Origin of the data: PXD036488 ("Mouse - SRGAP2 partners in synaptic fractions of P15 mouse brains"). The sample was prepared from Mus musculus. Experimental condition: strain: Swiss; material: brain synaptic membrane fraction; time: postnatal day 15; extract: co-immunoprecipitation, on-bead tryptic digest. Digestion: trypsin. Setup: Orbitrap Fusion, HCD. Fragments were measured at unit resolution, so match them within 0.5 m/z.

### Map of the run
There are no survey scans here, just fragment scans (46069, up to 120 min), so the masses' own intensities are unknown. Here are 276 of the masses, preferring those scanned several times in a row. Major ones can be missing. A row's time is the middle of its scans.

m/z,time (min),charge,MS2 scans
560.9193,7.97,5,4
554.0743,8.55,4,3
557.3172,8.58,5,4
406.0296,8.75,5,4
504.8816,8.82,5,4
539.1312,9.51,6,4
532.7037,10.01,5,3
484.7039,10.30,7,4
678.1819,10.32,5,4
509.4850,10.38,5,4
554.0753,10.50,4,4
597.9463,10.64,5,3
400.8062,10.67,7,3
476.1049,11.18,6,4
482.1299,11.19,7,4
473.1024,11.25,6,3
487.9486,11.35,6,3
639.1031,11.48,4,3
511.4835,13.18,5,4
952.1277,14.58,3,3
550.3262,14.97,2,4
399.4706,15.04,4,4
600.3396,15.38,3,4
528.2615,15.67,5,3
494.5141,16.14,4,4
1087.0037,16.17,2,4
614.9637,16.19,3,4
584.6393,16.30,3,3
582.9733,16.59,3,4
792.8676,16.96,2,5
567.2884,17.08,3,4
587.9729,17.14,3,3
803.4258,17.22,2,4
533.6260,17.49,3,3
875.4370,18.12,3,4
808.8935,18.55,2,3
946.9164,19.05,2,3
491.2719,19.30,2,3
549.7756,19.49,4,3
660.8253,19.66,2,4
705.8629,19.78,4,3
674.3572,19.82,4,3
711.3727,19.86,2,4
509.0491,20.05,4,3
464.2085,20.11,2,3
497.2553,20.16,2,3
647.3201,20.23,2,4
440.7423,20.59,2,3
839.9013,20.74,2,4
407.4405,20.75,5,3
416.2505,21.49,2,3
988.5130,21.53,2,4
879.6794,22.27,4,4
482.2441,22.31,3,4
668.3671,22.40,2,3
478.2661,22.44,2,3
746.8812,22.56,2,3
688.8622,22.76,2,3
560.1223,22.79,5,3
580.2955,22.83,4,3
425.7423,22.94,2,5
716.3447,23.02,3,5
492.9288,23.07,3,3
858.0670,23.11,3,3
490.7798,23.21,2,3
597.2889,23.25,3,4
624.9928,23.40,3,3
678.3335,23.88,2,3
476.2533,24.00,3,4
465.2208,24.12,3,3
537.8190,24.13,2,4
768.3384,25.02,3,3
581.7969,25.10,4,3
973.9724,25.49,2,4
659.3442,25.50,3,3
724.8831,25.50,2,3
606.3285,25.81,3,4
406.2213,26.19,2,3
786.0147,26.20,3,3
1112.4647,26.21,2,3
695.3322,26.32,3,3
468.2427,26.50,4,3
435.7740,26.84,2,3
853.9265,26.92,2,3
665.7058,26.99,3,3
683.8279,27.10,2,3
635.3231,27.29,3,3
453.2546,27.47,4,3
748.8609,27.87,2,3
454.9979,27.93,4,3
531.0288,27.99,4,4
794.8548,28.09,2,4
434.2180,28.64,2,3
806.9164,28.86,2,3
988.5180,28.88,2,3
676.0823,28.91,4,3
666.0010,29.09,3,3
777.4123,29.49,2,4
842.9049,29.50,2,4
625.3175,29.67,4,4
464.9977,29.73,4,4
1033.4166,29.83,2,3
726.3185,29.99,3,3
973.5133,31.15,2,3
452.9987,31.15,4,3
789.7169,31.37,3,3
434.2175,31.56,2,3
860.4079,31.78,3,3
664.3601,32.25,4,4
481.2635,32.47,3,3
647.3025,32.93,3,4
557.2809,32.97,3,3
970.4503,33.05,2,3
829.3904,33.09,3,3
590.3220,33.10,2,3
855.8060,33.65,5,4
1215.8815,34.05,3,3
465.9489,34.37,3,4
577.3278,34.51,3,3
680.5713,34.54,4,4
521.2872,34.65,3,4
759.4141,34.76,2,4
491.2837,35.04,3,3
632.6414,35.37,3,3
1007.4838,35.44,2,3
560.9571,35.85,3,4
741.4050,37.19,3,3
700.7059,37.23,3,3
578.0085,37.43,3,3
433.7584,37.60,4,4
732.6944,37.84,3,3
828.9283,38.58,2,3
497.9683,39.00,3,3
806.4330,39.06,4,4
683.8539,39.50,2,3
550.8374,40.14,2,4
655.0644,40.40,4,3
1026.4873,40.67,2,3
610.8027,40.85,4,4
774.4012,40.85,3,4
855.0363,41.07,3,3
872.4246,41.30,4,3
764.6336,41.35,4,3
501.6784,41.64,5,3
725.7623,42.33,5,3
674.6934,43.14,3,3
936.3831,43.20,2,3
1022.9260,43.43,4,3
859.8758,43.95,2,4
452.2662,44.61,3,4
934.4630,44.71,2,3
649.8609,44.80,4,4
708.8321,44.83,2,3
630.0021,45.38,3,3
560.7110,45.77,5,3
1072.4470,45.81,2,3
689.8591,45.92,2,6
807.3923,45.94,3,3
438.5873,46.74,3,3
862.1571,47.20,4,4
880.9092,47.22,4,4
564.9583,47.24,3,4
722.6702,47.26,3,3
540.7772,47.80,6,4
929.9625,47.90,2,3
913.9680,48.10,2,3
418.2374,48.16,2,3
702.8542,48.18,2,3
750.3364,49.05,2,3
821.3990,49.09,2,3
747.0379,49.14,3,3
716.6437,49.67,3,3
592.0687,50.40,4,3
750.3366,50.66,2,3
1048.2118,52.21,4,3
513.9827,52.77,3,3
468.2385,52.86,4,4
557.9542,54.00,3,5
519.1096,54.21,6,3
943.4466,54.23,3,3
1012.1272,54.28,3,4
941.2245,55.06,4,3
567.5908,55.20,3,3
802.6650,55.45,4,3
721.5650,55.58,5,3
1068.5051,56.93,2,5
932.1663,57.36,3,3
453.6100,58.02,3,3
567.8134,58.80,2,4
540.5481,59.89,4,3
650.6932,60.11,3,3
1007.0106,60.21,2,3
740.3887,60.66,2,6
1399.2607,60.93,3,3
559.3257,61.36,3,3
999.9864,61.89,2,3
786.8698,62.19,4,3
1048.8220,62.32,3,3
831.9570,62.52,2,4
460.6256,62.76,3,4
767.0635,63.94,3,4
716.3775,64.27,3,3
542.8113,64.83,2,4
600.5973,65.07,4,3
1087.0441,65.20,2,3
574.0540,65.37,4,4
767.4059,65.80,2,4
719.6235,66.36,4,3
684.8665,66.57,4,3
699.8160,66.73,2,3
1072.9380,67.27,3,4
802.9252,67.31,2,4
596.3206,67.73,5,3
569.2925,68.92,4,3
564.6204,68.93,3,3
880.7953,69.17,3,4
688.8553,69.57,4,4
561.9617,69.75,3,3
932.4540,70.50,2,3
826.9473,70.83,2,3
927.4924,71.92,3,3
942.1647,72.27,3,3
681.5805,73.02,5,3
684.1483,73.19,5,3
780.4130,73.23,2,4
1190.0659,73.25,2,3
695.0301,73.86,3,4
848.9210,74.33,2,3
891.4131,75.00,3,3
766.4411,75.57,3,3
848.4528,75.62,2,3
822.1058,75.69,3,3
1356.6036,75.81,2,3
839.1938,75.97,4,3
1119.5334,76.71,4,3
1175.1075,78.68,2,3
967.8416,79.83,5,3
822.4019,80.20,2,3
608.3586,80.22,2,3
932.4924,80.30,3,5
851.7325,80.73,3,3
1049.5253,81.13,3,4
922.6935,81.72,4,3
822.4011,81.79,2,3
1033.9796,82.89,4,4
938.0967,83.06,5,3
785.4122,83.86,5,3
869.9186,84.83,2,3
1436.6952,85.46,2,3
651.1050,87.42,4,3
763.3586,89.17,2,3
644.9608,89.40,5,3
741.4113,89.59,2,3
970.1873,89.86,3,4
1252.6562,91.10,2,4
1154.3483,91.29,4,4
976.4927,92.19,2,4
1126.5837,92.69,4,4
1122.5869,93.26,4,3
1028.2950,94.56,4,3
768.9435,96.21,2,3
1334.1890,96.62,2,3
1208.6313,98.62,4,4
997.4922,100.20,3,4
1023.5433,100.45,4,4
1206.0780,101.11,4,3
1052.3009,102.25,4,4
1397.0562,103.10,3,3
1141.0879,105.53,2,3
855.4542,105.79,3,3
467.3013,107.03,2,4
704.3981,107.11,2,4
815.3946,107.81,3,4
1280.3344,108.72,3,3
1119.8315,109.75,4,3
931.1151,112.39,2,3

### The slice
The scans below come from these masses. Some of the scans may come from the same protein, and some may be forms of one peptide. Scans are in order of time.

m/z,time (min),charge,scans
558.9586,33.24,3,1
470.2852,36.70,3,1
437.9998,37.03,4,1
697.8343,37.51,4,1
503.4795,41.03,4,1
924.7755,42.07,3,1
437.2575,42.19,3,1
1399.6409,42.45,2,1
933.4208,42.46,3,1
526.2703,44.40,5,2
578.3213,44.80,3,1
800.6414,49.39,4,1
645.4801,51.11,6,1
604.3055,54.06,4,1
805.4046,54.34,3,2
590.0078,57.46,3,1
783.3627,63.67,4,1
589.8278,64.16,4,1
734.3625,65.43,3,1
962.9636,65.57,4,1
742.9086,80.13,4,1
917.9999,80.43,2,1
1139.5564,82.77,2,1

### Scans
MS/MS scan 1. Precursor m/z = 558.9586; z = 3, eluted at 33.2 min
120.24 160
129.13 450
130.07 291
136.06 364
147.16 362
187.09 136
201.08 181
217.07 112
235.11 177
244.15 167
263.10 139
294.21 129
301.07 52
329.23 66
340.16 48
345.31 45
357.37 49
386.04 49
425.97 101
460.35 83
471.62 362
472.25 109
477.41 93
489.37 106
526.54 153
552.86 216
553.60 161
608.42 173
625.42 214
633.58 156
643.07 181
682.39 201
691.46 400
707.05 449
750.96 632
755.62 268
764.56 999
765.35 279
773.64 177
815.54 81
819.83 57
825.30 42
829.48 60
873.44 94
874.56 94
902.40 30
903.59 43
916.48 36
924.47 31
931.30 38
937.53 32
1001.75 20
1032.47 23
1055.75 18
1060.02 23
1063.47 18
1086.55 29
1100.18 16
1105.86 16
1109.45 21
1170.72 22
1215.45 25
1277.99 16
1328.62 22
Top candidate: FDYVGRSARELSFK, 99%
Assigned peaks:
- 129.13: y1-18
- 136.06: Imm-Y
- 147.16: y1
- 235.11: a2
- 263.10: b2
- 294.21: y2
- 425.97: y7^2+ or b3
- 460.35: y8-18^2+
- 471.62: y12^3+
- 477.41: y4-17
- 526.54: b9^2+
- 625.42: y11^2+
- 682.39: b12-18^2+
- 691.46: b12^2+
- 707.05: y12^2+
- 764.56: y13^2+
- 825.30: b7
- 937.53: y8

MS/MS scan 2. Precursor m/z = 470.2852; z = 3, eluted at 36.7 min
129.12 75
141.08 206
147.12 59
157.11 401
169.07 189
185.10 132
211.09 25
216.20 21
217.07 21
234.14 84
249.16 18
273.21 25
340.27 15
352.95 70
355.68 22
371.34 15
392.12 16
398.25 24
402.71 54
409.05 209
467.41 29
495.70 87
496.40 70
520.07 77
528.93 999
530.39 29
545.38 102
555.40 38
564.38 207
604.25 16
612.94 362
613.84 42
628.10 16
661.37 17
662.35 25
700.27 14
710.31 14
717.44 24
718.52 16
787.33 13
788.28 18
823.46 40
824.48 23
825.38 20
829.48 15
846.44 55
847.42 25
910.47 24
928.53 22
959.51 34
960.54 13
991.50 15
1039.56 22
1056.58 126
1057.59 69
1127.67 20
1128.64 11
Top candidate: SPPLEIKVLGDIK, 99%
Assigned peaks:
- 129.12: y1-18
- 147.12: y1
- 157.11: a2
- 185.10: b2
- 273.21: y5^2+
- 409.05: y11^3+
- 545.38: y5
- 555.40: y10-18^2+
- 564.38: y10^2+
- 612.94: y11^2+
- 846.44: b8-18
- 847.42: b8-18 M+1
- 959.51: b9-18
- 1127.67: y10
- 1128.64: y10 M+1

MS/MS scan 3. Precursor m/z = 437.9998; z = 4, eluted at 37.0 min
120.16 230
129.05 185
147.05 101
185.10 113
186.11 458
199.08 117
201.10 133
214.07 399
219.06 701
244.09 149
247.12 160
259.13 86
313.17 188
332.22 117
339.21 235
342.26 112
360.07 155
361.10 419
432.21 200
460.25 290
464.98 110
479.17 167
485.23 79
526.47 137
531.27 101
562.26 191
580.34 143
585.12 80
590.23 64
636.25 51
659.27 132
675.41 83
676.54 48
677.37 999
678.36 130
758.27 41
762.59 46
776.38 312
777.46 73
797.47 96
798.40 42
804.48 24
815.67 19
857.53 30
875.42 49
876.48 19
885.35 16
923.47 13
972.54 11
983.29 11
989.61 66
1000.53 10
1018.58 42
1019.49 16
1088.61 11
Top candidate: [Gln->pyro-Glu]-QSVVALHSAALVASRTR, 45%
Assigned peaks:
- 199.08: b2
- 259.13: y2-17
- 360.07: b7^2+
- 432.21: y3
- 531.27: b11^2+
- 580.34: b12^2+
- 585.12: y11^2+
- 590.23: y5
- 659.27: b14^2+
- 677.37: y13^2+
- 776.38: y15^2+

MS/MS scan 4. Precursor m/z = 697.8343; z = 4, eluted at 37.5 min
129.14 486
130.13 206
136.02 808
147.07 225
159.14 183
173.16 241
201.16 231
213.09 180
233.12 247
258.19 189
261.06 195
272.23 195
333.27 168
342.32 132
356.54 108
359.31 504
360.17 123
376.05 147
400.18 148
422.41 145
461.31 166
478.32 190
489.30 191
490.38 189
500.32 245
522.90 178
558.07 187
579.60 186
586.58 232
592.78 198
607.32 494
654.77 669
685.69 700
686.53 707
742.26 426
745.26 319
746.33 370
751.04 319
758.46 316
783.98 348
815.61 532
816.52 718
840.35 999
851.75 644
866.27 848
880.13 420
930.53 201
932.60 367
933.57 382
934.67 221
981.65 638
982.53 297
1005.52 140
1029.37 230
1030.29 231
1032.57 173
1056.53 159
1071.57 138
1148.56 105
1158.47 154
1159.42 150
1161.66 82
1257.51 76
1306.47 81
Top candidate: RTGYESGDYEM[Oxidation]LGEGLGVKETPQQK, 99%
Assigned peaks:
- 129.14: a1 or y1-18
- 136.02: Imm-Y
- 147.07: y1
- 258.19: b2
- 376.05: b7^2+
- 478.32: b4
- 500.32: y4
- 592.78: y11^2+
- 607.32: b5
- 685.69: y13^2+
- 742.26: y14^2+
- 815.61: y15^2+
- 866.27: b8
- 1029.37: b9
- 1030.29: b19^2+
- 1158.47: b10

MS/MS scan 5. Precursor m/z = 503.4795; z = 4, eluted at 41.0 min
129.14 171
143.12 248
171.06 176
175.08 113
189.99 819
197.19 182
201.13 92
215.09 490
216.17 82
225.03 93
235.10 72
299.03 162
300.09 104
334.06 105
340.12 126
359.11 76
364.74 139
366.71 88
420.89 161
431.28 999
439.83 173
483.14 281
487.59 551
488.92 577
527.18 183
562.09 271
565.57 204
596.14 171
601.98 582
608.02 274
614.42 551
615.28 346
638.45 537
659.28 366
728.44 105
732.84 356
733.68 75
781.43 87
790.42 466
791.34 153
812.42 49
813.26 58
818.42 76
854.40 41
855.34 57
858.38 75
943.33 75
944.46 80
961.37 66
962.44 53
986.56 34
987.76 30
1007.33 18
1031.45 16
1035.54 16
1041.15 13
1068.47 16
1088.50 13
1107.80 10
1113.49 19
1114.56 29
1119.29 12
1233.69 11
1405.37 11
Top candidate: [Acetyl]-M[Oxidation]ELDFGHFDERDKASR, 99%
Assigned peaks:
- 175.08: y1
- 189.99: b1
- 366.71: y6^2+
- 420.89: y10^3+
- 431.28: y7^2+
- 488.92: y8^2+
- 562.09: y9^2+
- 608.02: y15^3+
- 659.28: y11^2+
- 732.84: y12^2+
- 781.43: y13-18^2+
- 790.42: y13^2+
- 1035.54: b8

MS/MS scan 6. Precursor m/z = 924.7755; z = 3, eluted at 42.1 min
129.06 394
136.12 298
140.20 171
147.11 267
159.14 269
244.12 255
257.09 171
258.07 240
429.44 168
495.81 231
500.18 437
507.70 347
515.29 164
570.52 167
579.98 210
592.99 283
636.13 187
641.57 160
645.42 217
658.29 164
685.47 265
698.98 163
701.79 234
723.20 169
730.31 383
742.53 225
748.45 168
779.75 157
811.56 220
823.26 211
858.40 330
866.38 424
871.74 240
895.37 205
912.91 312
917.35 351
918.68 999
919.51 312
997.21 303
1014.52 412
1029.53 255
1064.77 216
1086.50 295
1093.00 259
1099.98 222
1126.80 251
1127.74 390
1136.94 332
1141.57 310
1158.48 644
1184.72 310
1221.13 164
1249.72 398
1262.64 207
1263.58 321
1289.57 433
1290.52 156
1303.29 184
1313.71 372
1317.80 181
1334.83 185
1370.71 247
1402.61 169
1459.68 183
Against scan 4, the neutral mass is about 16.00 Da lighter. Recurring here: scan 4's b2, b8, b9, b10, y1, y4, y11^2+ and y14^2+.
Top candidate: RTGYESGDYEMLGEGLGVKETPQQK, 99%
Assigned peaks:
- 129.06: y1-18 or a1
- 136.12: Imm-Y
- 147.11: y1
- 257.09: y2-18
- 258.07: b2
- 500.18: y4
- 507.70: y9^2+
- 515.29: b9^2+
- 579.98: b10^2+
- 592.99: y11^2+
- 645.42: b11^2+
- 701.79: b12^2+
- 730.31: y6 or b13^2+
- 742.53: y14^2+
- 823.26: b15^2+
- 858.40: y7
- 866.38: b8
- 918.68: p-18^3+
- 1014.52: y9
- 1029.53: b9
- 1086.50: b20^2+
- 1127.74: y10
- 1136.94: b21^2+
- 1158.48: b10
- 1184.72: y11
- 1249.72: b23^2+
- 1289.57: b11
- 1290.52: b11 M+1
- 1313.71: y12 or b24^2+
- 1370.71: y13
- 1402.61: b12
- 1459.68: b13

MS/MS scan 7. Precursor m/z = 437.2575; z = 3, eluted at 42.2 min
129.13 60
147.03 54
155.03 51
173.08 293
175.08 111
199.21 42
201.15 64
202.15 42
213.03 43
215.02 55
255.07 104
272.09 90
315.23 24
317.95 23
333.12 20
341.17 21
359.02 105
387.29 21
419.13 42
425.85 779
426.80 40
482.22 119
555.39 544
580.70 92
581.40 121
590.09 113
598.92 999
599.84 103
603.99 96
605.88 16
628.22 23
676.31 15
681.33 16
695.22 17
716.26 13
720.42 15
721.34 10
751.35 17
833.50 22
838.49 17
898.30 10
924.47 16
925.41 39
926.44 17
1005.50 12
Top candidate: LSSGDLRVPIPR, 99%
Assigned peaks:
- 173.08: a2
- 175.08: y1
- 201.15: b2
- 255.07: y2-17
- 272.09: y2
- 425.85: y7^2+
- 482.22: y4
- 555.39: y10^2+
- 581.40: y5
- 590.09: y11-18^2+ or y11-17^2+
- 598.92: y11^2+
- 833.50: y7-17
- 925.41: b9
- 926.44: b9 M+1

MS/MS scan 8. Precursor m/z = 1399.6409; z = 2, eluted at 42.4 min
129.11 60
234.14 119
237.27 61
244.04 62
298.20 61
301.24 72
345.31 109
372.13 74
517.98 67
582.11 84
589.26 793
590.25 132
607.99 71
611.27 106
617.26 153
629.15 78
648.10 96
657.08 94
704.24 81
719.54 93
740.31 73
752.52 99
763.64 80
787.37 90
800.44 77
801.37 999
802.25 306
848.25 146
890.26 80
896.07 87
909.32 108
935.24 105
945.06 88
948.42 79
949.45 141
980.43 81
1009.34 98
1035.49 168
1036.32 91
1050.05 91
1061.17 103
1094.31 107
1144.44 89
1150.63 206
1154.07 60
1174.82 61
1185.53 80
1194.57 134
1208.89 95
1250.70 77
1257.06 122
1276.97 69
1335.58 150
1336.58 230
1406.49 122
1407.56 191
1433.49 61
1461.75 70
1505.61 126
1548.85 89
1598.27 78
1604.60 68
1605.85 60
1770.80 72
Top candidate: ASAAASGTTSSSNTVVAGQDSFPDPEESK, 99%
Assigned peaks:
- 129.11: y1-18
- 234.14: y2
- 301.24: b4
- 372.13: b5
- 589.26: y5
- 590.25: y5 M+1
- 617.26: b8
- 704.24: y6
- 787.37: b10-18
- 801.37: y7
- 802.25: y7 M+1
- 945.06: y18-18^2+
- 948.42: y8
- 1035.49: y9
- 1036.32: y9 M+1
- 1150.63: y10
- 1194.57: b14
- 1335.58: y12
- 1406.49: y13
- 1505.61: y14
- 1604.60: y15

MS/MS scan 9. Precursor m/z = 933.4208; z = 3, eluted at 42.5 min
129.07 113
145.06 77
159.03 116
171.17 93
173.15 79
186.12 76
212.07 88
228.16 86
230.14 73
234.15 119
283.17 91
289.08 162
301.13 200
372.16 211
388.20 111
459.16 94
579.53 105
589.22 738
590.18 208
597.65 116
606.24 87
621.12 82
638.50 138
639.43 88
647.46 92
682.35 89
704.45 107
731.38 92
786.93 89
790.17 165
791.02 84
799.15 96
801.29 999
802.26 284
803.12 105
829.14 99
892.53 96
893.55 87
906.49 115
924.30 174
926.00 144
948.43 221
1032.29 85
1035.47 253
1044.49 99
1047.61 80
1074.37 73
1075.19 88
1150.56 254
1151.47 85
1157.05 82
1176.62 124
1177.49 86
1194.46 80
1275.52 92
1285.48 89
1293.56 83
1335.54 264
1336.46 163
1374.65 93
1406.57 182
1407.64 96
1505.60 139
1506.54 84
The same neutral mass as scan 8, in a different charge state and at about the same time. The peaks in common include that scan's y5, y7, y8, y9, y10, y12, y13 and y14.
Top candidate: ASAAASGTTSSSNTVVAGQDSFPDPEESK, 99%
Assigned peaks:
- 129.07: y1-18
- 159.03: b2
- 173.15: y3-18^2+
- 212.07: b3-18
- 230.14: b3
- 234.15: y2
- 283.17: b4-18
- 301.13: b4
- 372.16: b5
- 459.16: b6
- 589.22: y5
- 590.18: y5 M+1
- 597.65: b14^2+
- 638.50: b15-18^2+
- 647.46: b15^2+
- 801.29: y7
- 802.26: y7 M+1
- 926.00: b21^2+
- 948.43: y8
- 1035.47: y9
- 1150.56: y10
- 1151.47: y10 M+1
- 1194.46: b14
- 1275.52: b15-18
- 1285.48: y26^2+
- 1293.56: b15
- 1335.54: y12
- 1336.46: y12 M+1
- 1374.65: b16-18
- 1406.57: y13
- 1407.64: y13 M+1
- 1505.60: y14
- 1506.54: y14 M+1

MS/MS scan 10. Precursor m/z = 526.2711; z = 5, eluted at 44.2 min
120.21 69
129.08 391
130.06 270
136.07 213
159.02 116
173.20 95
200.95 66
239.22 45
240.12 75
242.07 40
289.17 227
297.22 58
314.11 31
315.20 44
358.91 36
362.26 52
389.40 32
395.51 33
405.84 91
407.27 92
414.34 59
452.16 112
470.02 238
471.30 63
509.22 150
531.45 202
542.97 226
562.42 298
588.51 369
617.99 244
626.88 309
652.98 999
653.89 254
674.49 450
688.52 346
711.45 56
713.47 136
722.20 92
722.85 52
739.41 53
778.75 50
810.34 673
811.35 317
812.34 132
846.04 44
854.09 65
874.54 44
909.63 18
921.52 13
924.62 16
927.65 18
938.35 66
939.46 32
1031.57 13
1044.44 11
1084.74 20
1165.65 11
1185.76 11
Top candidate: GRGLSLSRFSWGAEGQKPGFGYGGR, 99%
Assigned peaks:
- 136.07: Imm-Y
- 159.02: Imm-W
- 289.17: y3
- 405.84: y8^2+
- 414.34: b8^2+
- 452.16: y4
- 470.02: y9^2+
- 471.30: b5
- 509.22: y5
- 531.45: b10^2+
- 562.42: y11^2+
- 617.99: y12-18^2+
- 626.88: y12^2+
- 652.98: b12^2+
- 688.52: b13^2+
- 713.47: y7
- 810.34: y8
- 811.35: y8 M+1
- 938.35: y9
- 939.46: y9 M+1

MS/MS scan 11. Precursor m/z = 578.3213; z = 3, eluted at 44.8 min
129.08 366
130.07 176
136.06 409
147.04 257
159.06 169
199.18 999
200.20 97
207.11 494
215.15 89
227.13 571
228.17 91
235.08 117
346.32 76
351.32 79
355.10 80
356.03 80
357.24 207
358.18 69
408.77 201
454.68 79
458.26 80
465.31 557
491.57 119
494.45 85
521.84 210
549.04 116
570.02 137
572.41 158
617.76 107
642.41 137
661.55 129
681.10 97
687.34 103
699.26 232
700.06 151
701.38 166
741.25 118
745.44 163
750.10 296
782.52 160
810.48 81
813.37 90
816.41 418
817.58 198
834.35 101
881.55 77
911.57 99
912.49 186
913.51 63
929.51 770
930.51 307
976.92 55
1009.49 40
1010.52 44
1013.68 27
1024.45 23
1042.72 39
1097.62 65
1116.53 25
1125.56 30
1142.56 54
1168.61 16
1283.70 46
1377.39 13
Top candidate: AYTNGESEVAIKIPIK, 99%
Assigned peaks:
- 129.08: y1-18
- 136.06: Imm-Y
- 147.04: y1
- 207.11: a2
- 235.08: b2
- 357.24: y3
- 358.18: y3 M+1
- 572.41: p-18^3+
- 642.41: y12^2+
- 699.26: y13^2+
- 750.10: y14^2+
- 782.52: y7
- 834.35: b8-18
- 881.55: y8
- 1010.52: y9
- 1097.62: y10
- 1283.70: y12

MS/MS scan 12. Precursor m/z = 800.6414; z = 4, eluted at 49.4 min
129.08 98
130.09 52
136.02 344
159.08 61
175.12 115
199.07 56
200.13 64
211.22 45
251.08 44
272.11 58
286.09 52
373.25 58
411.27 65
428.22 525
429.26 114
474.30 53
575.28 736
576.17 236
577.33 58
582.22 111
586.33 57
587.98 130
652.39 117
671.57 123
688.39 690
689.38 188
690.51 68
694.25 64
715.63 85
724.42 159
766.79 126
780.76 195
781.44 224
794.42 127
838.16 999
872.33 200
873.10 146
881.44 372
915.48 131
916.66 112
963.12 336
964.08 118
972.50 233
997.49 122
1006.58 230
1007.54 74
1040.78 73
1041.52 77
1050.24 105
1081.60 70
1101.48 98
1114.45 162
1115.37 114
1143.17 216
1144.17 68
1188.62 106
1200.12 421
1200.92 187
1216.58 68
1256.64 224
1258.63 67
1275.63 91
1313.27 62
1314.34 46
Top candidate: M[Oxidation]VRQPSRESTDGSINSYSSEGNLIFPGVR, 99%
Assigned peaks:
- 136.02: Imm-Y
- 175.12: y1
- 411.27: y4-17
- 428.22: y4
- 429.26: y4 M+1
- 575.28: y5
- 576.17: y5 M+1
- 587.98: b16^3+
- 652.39: b11^2+
- 671.57: b18^3+
- 688.39: y6
- 689.38: y6 M+1
- 724.42: b13^2+
- 780.76: b14^2+
- 838.16: b15^2+ or b23^3+
- 872.33: b16-18^2+
- 881.44: b16^2+
- 915.48: y8
- 963.12: b17^2+
- 972.50: y9
- 997.49: b18-18^2+ or y19-18^2+
- 1006.58: y19^2+ or b18^2+
- 1050.24: b19^2+
- 1101.48: y10
- 1114.45: b20^2+
- 1143.17: b21^2+
- 1188.62: y11
- 1200.12: b22^2+
- 1256.64: b23^2+
- 1258.63: y12-17
- 1275.63: y12
- 1313.27: b24^2+

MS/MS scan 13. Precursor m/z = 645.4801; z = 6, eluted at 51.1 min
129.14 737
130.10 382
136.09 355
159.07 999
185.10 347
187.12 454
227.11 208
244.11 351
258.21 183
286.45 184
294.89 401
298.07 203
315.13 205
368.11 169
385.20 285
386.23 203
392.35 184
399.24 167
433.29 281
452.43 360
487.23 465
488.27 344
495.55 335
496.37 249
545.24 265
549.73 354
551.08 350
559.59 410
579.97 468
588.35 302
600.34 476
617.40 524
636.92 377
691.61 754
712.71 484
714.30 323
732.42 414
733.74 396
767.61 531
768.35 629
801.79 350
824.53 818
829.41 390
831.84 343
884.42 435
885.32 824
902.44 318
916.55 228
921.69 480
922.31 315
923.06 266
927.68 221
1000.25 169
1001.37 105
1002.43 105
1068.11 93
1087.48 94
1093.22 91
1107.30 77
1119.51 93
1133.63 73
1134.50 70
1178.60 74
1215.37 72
Top candidate: TRQTLNSTWQGTDLMHNHVLADDDQSSLDSLGRR, 99%
Assigned peaks:
- 159.07: Imm-W
- 244.11: b4^2+
- 258.21: b2
- 294.89: y5^2+
- 368.11: b3-18
- 487.23: b4
- 545.24: b9^2+
- 588.35: y5
- 600.34: b5
- 617.40: y11^2+
- 712.71: y19^3+
- 714.30: b6
- 732.42: y13^2+
- 824.53: y15^2+
- 902.44: b8
- 927.68: y25^3+
- 1068.11: y19^2+
- 1133.63: y20^2+
- 1215.37: y11-18

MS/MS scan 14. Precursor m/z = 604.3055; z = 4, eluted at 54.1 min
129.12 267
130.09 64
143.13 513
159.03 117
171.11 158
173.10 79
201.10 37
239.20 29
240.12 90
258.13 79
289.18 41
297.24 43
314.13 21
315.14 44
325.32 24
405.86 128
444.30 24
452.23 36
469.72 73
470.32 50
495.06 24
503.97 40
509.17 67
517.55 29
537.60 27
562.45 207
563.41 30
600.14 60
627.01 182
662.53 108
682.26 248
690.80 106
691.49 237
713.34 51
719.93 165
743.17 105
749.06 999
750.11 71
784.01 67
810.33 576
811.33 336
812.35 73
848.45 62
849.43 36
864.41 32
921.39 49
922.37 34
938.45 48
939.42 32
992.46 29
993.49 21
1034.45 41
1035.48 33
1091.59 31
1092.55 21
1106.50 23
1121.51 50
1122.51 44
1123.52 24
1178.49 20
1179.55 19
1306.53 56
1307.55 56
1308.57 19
Against scan 10, the neutral mass is about 213.13 Da lighter. The peaks in common include scan 10's y5, y7, y8, y8^2+, y9, y9^2+, y11^2+ and y12^2+. Shifted by that mass: scan 10's b5 to 258.13 (b3 here).
Top candidate: GLSLSRFSWGAEGQKPGFGYGGR, 99%
Assigned peaks:
- 143.13: a2
- 159.03: Imm-W
- 171.11: b2
- 240.12: b3-18
- 258.13: b3
- 289.18: y3
- 405.86: y8^2+
- 452.23: y4
- 469.72: y9^2+
- 509.17: y5
- 562.45: y11^2+
- 627.01: y12^2+
- 662.53: y13^2+
- 690.80: y14^2+
- 713.34: y7
- 719.93: y20^3+
- 749.06: y21^3+
- 784.01: y15^2+
- 810.33: y8
- 811.33: y8 M+1
- 848.45: b8
- 849.43: b8 M+1
- 921.39: y9-17
- 922.37: y9-17 M+1
- 938.45: y9
- 939.42: y9 M+1
- 1034.45: b9
- 1035.48: b9 M+1
- 1091.59: b10
- 1092.55: b10 M+1

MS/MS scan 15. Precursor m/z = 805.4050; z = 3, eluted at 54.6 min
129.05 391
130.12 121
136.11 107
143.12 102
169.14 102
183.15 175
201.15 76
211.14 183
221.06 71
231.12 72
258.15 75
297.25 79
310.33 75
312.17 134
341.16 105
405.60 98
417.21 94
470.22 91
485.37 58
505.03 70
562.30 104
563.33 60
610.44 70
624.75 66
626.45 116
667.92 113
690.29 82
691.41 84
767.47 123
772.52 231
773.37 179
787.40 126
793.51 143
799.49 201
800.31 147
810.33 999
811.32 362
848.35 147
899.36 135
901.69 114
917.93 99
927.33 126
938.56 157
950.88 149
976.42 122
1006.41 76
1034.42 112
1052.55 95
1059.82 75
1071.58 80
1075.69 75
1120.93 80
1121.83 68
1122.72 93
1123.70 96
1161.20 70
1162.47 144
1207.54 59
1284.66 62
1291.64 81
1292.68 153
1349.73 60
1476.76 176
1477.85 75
Same neutral mass as scan 14, at another charge. The peaks in common include that scan's b3, b8, b9, y8, y8^2+, y9 and y11^2+.
Top candidate: GLSLSRFSWGAEGQKPGFGYGGR, 90%
Assigned peaks:
- 136.11: Imm-Y
- 143.12: a2
- 258.15: b3
- 405.60: y8^2+
- 562.30: y11^2+
- 799.49: p-18^3+
- 810.33: y8
- 811.32: y8 M+1
- 848.35: b8
- 938.56: y9
- 1006.41: a9
- 1034.42: b9
- 1120.93: b22^2+
- 1122.72: y21^2+
- 1123.70: y11
- 1162.47: b11
- 1291.64: b12
- 1476.76: b14
- 1477.85: b14 M+1

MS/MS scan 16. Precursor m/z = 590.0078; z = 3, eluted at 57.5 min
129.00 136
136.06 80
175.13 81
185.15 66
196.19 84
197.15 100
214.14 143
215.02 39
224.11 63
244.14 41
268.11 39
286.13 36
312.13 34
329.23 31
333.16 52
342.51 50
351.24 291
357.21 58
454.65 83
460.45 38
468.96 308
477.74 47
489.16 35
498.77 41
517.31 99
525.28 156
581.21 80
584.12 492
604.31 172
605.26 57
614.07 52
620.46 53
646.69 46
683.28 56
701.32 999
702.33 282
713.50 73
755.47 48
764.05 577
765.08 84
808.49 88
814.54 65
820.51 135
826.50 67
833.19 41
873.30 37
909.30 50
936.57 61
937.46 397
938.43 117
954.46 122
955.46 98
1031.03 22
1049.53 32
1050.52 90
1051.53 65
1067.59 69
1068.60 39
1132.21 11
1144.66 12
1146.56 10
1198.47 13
Top candidate: QLSLRLNELPSTLQR, 99%
Assigned peaks:
- 175.13: y1
- 214.14: a2
- 224.11: b2-18
- 286.13: y2-17
- 312.13: b3-17
- 329.23: b3
- 351.24: y6^2+
- 468.96: b8-18^2+
- 477.74: b8^2+
- 517.31: y4
- 525.28: b9-18^2+
- 584.12: p-18^3+
- 604.31: y5
- 605.26: y5 M+1
- 683.28: y6-18
- 701.32: y6
- 702.33: y6 M+1
- 764.05: y13^2+
- 808.49: b7-17
- 814.54: y7
- 820.51: y14^2+
- 936.57: b8-18
- 954.46: b8
- 1050.52: b9-17
- 1051.53: b9-17 M+1
- 1067.59: b9
- 1068.60: b9 M+1

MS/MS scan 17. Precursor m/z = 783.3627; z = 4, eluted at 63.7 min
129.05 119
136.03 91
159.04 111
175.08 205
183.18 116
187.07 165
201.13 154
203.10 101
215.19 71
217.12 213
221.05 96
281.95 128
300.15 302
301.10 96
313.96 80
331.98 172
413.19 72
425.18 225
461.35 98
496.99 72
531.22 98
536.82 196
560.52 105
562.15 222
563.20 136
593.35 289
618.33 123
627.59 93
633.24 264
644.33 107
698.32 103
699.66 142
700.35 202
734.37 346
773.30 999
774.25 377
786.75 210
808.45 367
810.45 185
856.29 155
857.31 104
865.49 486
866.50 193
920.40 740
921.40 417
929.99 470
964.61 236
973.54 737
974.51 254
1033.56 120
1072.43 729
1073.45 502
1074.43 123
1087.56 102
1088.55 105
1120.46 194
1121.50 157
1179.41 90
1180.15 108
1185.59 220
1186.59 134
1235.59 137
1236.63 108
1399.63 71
Top candidate: SSLSRLEPSDLSEDSEYDSIWTAHSYR, 99%
Assigned peaks:
- 136.03: Imm-Y
- 159.04: Imm-W
- 175.08: y1 or b2
- 425.18: y3
- 531.22: b5
- 536.82: b10^2+
- 562.15: y4
- 593.35: b11^2+
- 618.33: y10^2+
- 633.24: y5
- 644.33: b6
- 734.37: y6
- 773.30: b7
- 774.25: b7 M+1
- 786.75: y20^3+
- 856.29: y14-18^2+
- 865.49: y14^2+
- 920.40: y7
- 921.40: y7 M+1
- 929.99: y15^2+
- 973.54: y16^2+
- 1033.56: y8
- 1072.43: b10
- 1073.45: b10 M+1
- 1087.56: y18^2+
- 1120.46: y9
- 1121.50: y9 M+1
- 1179.41: y20^2+
- 1185.59: b11
- 1186.59: b11 M+1
- 1235.59: y10
- 1236.63: y10 M+1

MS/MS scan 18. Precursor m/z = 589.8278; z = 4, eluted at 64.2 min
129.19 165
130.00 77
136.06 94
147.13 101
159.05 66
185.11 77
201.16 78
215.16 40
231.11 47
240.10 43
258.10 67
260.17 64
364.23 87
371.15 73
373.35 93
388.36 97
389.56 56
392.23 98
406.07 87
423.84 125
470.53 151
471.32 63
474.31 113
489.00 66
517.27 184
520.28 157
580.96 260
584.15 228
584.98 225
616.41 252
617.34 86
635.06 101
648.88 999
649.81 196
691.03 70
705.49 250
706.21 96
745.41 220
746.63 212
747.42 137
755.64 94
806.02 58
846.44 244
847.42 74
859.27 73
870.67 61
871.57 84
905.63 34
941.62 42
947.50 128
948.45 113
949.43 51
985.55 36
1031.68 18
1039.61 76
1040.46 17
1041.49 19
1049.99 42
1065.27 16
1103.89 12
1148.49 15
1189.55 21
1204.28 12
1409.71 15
Top candidate: YQRLLHEVQELTTEVEKIK, 99%
Assigned peaks:
- 136.06: Imm-Y
- 147.13: y1
- 260.17: y2
- 371.15: y3-17
- 373.35: y6^2+
- 388.36: y3
- 406.07: b6^2+
- 423.84: y7^2+
- 470.53: b11^3+ or b7^2+
- 474.31: y8^2+
- 517.27: y4
- 520.28: b8^2+
- 580.96: b14^3+
- 584.15: b9^2+
- 616.41: y5
- 617.34: y5 M+1
- 648.88: b10^2+
- 705.49: b11^2+
- 745.41: y6
- 846.44: y7
- 847.42: y7 M+1
- 947.50: y8
- 1039.61: b8
- 1040.46: b8 M+1
- 1189.55: y10
- 1409.71: b11

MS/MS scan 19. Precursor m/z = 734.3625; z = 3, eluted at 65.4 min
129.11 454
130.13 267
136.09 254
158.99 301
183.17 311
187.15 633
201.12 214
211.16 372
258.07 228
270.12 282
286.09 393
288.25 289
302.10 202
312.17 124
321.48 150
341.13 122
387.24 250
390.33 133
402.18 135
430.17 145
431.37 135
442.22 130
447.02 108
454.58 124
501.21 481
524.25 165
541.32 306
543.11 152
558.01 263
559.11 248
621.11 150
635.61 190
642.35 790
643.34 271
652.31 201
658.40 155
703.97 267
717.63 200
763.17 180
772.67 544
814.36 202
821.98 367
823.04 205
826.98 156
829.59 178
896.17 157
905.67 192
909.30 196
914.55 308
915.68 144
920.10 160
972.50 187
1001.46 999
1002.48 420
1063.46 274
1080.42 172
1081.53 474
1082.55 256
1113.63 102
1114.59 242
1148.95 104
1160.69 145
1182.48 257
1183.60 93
Top candidate: AGEDGEVSGEGVLPFDPKELR, 99%
Assigned peaks:
- 129.11: b2
- 258.07: b3
- 270.12: y2-18
- 288.25: y2
- 430.17: b5
- 501.21: y8^2+
- 558.01: y9^2+
- 642.35: y5
- 643.34: y5 M+1
- 658.40: b7
- 772.67: y14^2+
- 821.98: y15^2+
- 972.50: y18^2+
- 1001.46: y8
- 1002.48: y8 M+1
- 1114.59: y9
- 1182.48: b13-18
- 1183.60: b13-18 M+1

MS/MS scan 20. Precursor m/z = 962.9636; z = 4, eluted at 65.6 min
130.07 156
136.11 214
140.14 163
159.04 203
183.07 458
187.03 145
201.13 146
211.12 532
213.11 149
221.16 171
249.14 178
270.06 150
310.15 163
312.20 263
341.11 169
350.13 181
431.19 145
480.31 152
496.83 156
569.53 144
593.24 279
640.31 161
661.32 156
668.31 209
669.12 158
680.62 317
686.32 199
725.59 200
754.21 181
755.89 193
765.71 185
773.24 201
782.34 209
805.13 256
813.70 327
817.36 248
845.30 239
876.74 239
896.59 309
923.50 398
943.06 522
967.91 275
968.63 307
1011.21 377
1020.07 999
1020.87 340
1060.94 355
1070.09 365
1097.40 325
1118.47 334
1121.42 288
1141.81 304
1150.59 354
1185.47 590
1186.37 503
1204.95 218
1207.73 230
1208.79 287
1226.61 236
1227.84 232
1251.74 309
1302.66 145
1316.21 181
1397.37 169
Top candidate: STSGQDRIGPGSGFSN[Deamidated]FNPNSNPSAWPALVQEGTSRK, 30%; STSGQDRIGPGSGFSNFNPNSNPSAWPALVQEGTSRK selected as M+1, 20%; STSGQDRIGPGSGFSNFN[Deamidated]PNSNPSAWPALVQEGTSRK, 10%
Assigned peaks under the best match:
- 130.07: y1-17
- 159.04: Imm-W
- 593.24: y11^2+
- 680.62: y19^3+
- 686.32: y12^2+
- 765.71: y14^2+
- 817.36: a8
- 845.30: b8
- 1011.21: b20^2+ or y19-18^2+
- 1020.07: y19^2+
- 1150.59: y21^2+
- 1185.47: y11
- 1186.37: y11 M+1
- 1251.74: y23^2+
- 1316.21: y24-18^2+
- 1397.37: y26^2+

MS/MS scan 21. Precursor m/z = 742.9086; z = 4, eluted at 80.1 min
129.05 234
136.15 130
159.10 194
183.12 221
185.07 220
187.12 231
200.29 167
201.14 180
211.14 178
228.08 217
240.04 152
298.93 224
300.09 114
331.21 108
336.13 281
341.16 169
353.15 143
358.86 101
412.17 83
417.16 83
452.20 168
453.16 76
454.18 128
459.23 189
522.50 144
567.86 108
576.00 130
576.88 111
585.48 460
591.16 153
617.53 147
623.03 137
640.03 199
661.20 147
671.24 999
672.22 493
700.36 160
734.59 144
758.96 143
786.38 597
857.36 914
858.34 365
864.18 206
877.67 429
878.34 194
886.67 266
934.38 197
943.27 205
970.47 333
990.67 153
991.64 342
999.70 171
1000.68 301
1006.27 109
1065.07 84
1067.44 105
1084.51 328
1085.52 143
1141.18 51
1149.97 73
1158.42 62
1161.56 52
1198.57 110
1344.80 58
Top candidate: QQLVASHLEKLLGPDAAINLADPDGALAK, 99%
Assigned peaks:
- 129.05: y1-18 or b2^2+
- 240.04: b2-17
- 331.21: y3
- 336.13: y7^2+
- 353.15: b3-17
- 452.20: b4-17
- 459.23: y5
- 567.86: b10^2+ or b16^3+
- 671.24: y7
- 672.22: y7 M+1
- 786.38: y8
- 857.36: y9
- 858.34: y9 M+1
- 877.67: b17-18^2+
- 886.67: b17^2+
- 943.27: b18^2+
- 970.47: y10
- 1084.51: y11
- 1085.52: y11 M+1
- 1149.97: b22^2+
- 1198.57: b23^2+

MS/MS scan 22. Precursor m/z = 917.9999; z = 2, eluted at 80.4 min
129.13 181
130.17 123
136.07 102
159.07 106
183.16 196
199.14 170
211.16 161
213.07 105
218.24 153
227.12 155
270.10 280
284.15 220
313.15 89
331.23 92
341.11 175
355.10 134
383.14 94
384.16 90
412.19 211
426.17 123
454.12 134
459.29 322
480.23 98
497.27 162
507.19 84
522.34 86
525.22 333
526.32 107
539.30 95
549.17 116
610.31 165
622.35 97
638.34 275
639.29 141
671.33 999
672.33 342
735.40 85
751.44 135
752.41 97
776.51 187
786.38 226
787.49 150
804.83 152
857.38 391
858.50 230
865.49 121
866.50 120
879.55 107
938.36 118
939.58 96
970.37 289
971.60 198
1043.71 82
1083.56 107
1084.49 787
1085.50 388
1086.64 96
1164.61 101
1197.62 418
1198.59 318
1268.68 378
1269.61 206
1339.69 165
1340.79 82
Relative to scan 21, this peptide measures about 1133.62 Da lighter. Recurring here: scan 21's y3, y5, y7, y8, y9, y10 and y11.
Top candidate: LLGPDAAINLADPDGALAK, 99%
Assigned peaks:
- 129.13: y1-18
- 199.14: a2
- 218.24: y2
- 227.12: b2
- 284.15: b3
- 313.15: y3-18
- 331.23: y3
- 459.29: y5
- 539.30: a6
- 610.31: a7
- 638.34: b7
- 639.29: b7 M+1
- 671.33: y7
- 672.33: y7 M+1
- 751.44: b8
- 776.51: y16^2+
- 786.38: y8
- 787.49: y8 M+1
- 804.83: y17^2+
- 857.38: y9
- 858.50: y9 M+1
- 865.49: b9
- 970.37: y10
- 1084.49: y11
- 1085.50: y11 M+1
- 1164.61: b12
- 1197.62: y12
- 1198.59: y12 M+1
- 1268.68: y13
- 1269.61: y13 M+1
- 1339.69: y14
- 1340.79: y14 M+1

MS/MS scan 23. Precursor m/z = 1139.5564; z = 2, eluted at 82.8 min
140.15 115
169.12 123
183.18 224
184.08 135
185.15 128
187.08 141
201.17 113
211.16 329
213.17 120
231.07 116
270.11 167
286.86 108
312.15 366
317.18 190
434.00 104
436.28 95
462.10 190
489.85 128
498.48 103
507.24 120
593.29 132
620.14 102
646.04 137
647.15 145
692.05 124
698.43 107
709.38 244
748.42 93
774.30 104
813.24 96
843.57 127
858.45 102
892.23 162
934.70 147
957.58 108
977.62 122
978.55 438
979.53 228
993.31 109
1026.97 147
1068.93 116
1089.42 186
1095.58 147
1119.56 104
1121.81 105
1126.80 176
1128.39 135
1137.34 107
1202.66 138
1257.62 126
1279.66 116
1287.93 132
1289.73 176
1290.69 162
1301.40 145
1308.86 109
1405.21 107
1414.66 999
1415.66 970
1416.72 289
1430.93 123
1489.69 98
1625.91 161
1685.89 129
Top candidate: MANFEASLPDINNLQISEGSK, 90%
Assigned peaks:
- 317.18: b3
- 436.28: a4
- 507.24: y5
- 593.29: b5
- 620.14: y6
- 647.15: b6-17
- 748.42: y7
- 843.57: y16^2+ or y8-18
- 957.58: y9-18
- 1089.42: y10
- 1202.66: y11
- 1414.66: y13
- 1415.66: y13 M+1
- 1685.89: y16

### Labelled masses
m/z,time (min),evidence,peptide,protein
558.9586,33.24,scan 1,FDYVGRSARELSFK,Srgap1
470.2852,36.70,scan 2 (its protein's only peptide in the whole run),SPPLEIKVLGDIK,Samd8 (rests on one peptide)
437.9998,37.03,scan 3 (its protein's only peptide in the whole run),[Gln->pyro-Glu]-QSVVALHSAALVASRTR (only a guess),"Ssh3, if the peptide is right (rests on one peptide)"
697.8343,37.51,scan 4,RTGYESGDYEM[Oxidation]LGEGLGVKETPQQK,Dctn2
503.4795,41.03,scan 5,[Acetyl]-M[Oxidation]ELDFGHFDERDKASR,Dcx
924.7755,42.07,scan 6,RTGYESGDYEMLGEGLGVKETPQQK,Dctn2
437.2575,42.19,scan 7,LSSGDLRVPIPR,Phldb1
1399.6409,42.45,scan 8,ASAAASGTTSSSNTVVAGQDSFPDPEESK,Fry
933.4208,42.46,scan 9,ASAAASGTTSSSNTVVAGQDSFPDPEESK,Fry
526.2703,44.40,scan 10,GRGLSLSRFSWGAEGQKPGFGYGGR,Mbp (or a close relative)
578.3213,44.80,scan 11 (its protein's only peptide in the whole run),AYTNGESEVAIKIPIK,Slc24a3 (rests on one peptide)
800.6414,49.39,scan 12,M[Oxidation]VRQPSRESTDGSINSYSSEGNLIFPGVR,Rims1
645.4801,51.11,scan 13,TRQTLNSTWQGTDLMHNHVLADDDQSSLDSLGRR,Arhgef7
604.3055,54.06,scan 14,GLSLSRFSWGAEGQKPGFGYGGR,Mbp (or a close relative)
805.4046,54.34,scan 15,GLSLSRFSWGAEGQKPGFGYGGR,Mbp (or a close relative)
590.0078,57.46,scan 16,QLSLRLNELPSTLQR,Numbl
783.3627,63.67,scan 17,SSLSRLEPSDLSEDSEYDSIWTAHSYR,Arhgef7
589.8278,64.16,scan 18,YQRLLHEVQELTTEVEKIK,Dctn2
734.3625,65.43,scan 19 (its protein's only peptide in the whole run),AGEDGEVSGEGVLPFDPKELR,Ascc3 (rests on one peptide)
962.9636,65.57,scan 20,STSGQDRIGPGSGFSN[Deamidated]FNPNSNPSAWPALVQEGTSRK (only a guess),"Tnrc6b, if the peptide is right"
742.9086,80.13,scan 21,QQLVASHLEKLLGPDAAINLADPDGALAK,Dctn2
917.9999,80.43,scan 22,LLGPDAAINLADPDGALAK,Dctn2
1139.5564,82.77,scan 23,MANFEASLPDINNLQISEGSK,Fry

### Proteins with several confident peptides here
- Scans 4, 6, 18, 21 and 22: 4 peptides of Dynactin subunit 2 (Dctn2, Q99KJ8). These scans cover residues 78-121 and 147-175 of its 402 residues.
- Scans 8, 9 and 23: 2 peptides of Protein furry homolog (Fry, E9Q8I9). These scans cover residues 1525-1553 and 2580-2600 of its 3020 residues.
- Scans 10, 14 and 15: 2 peptides of Isoform 4 of Myelin basic protein (Mbp, P04370-4). These scans cover residues 130-154 of its 195 residues. Each could also come from a close relative.
- Scans 13 and 17: 2 peptides of Rho guanine nucleotide exchange factor 7 (Arhgef7, Q9ES28). These scans cover residues 705-765 of its 862 residues.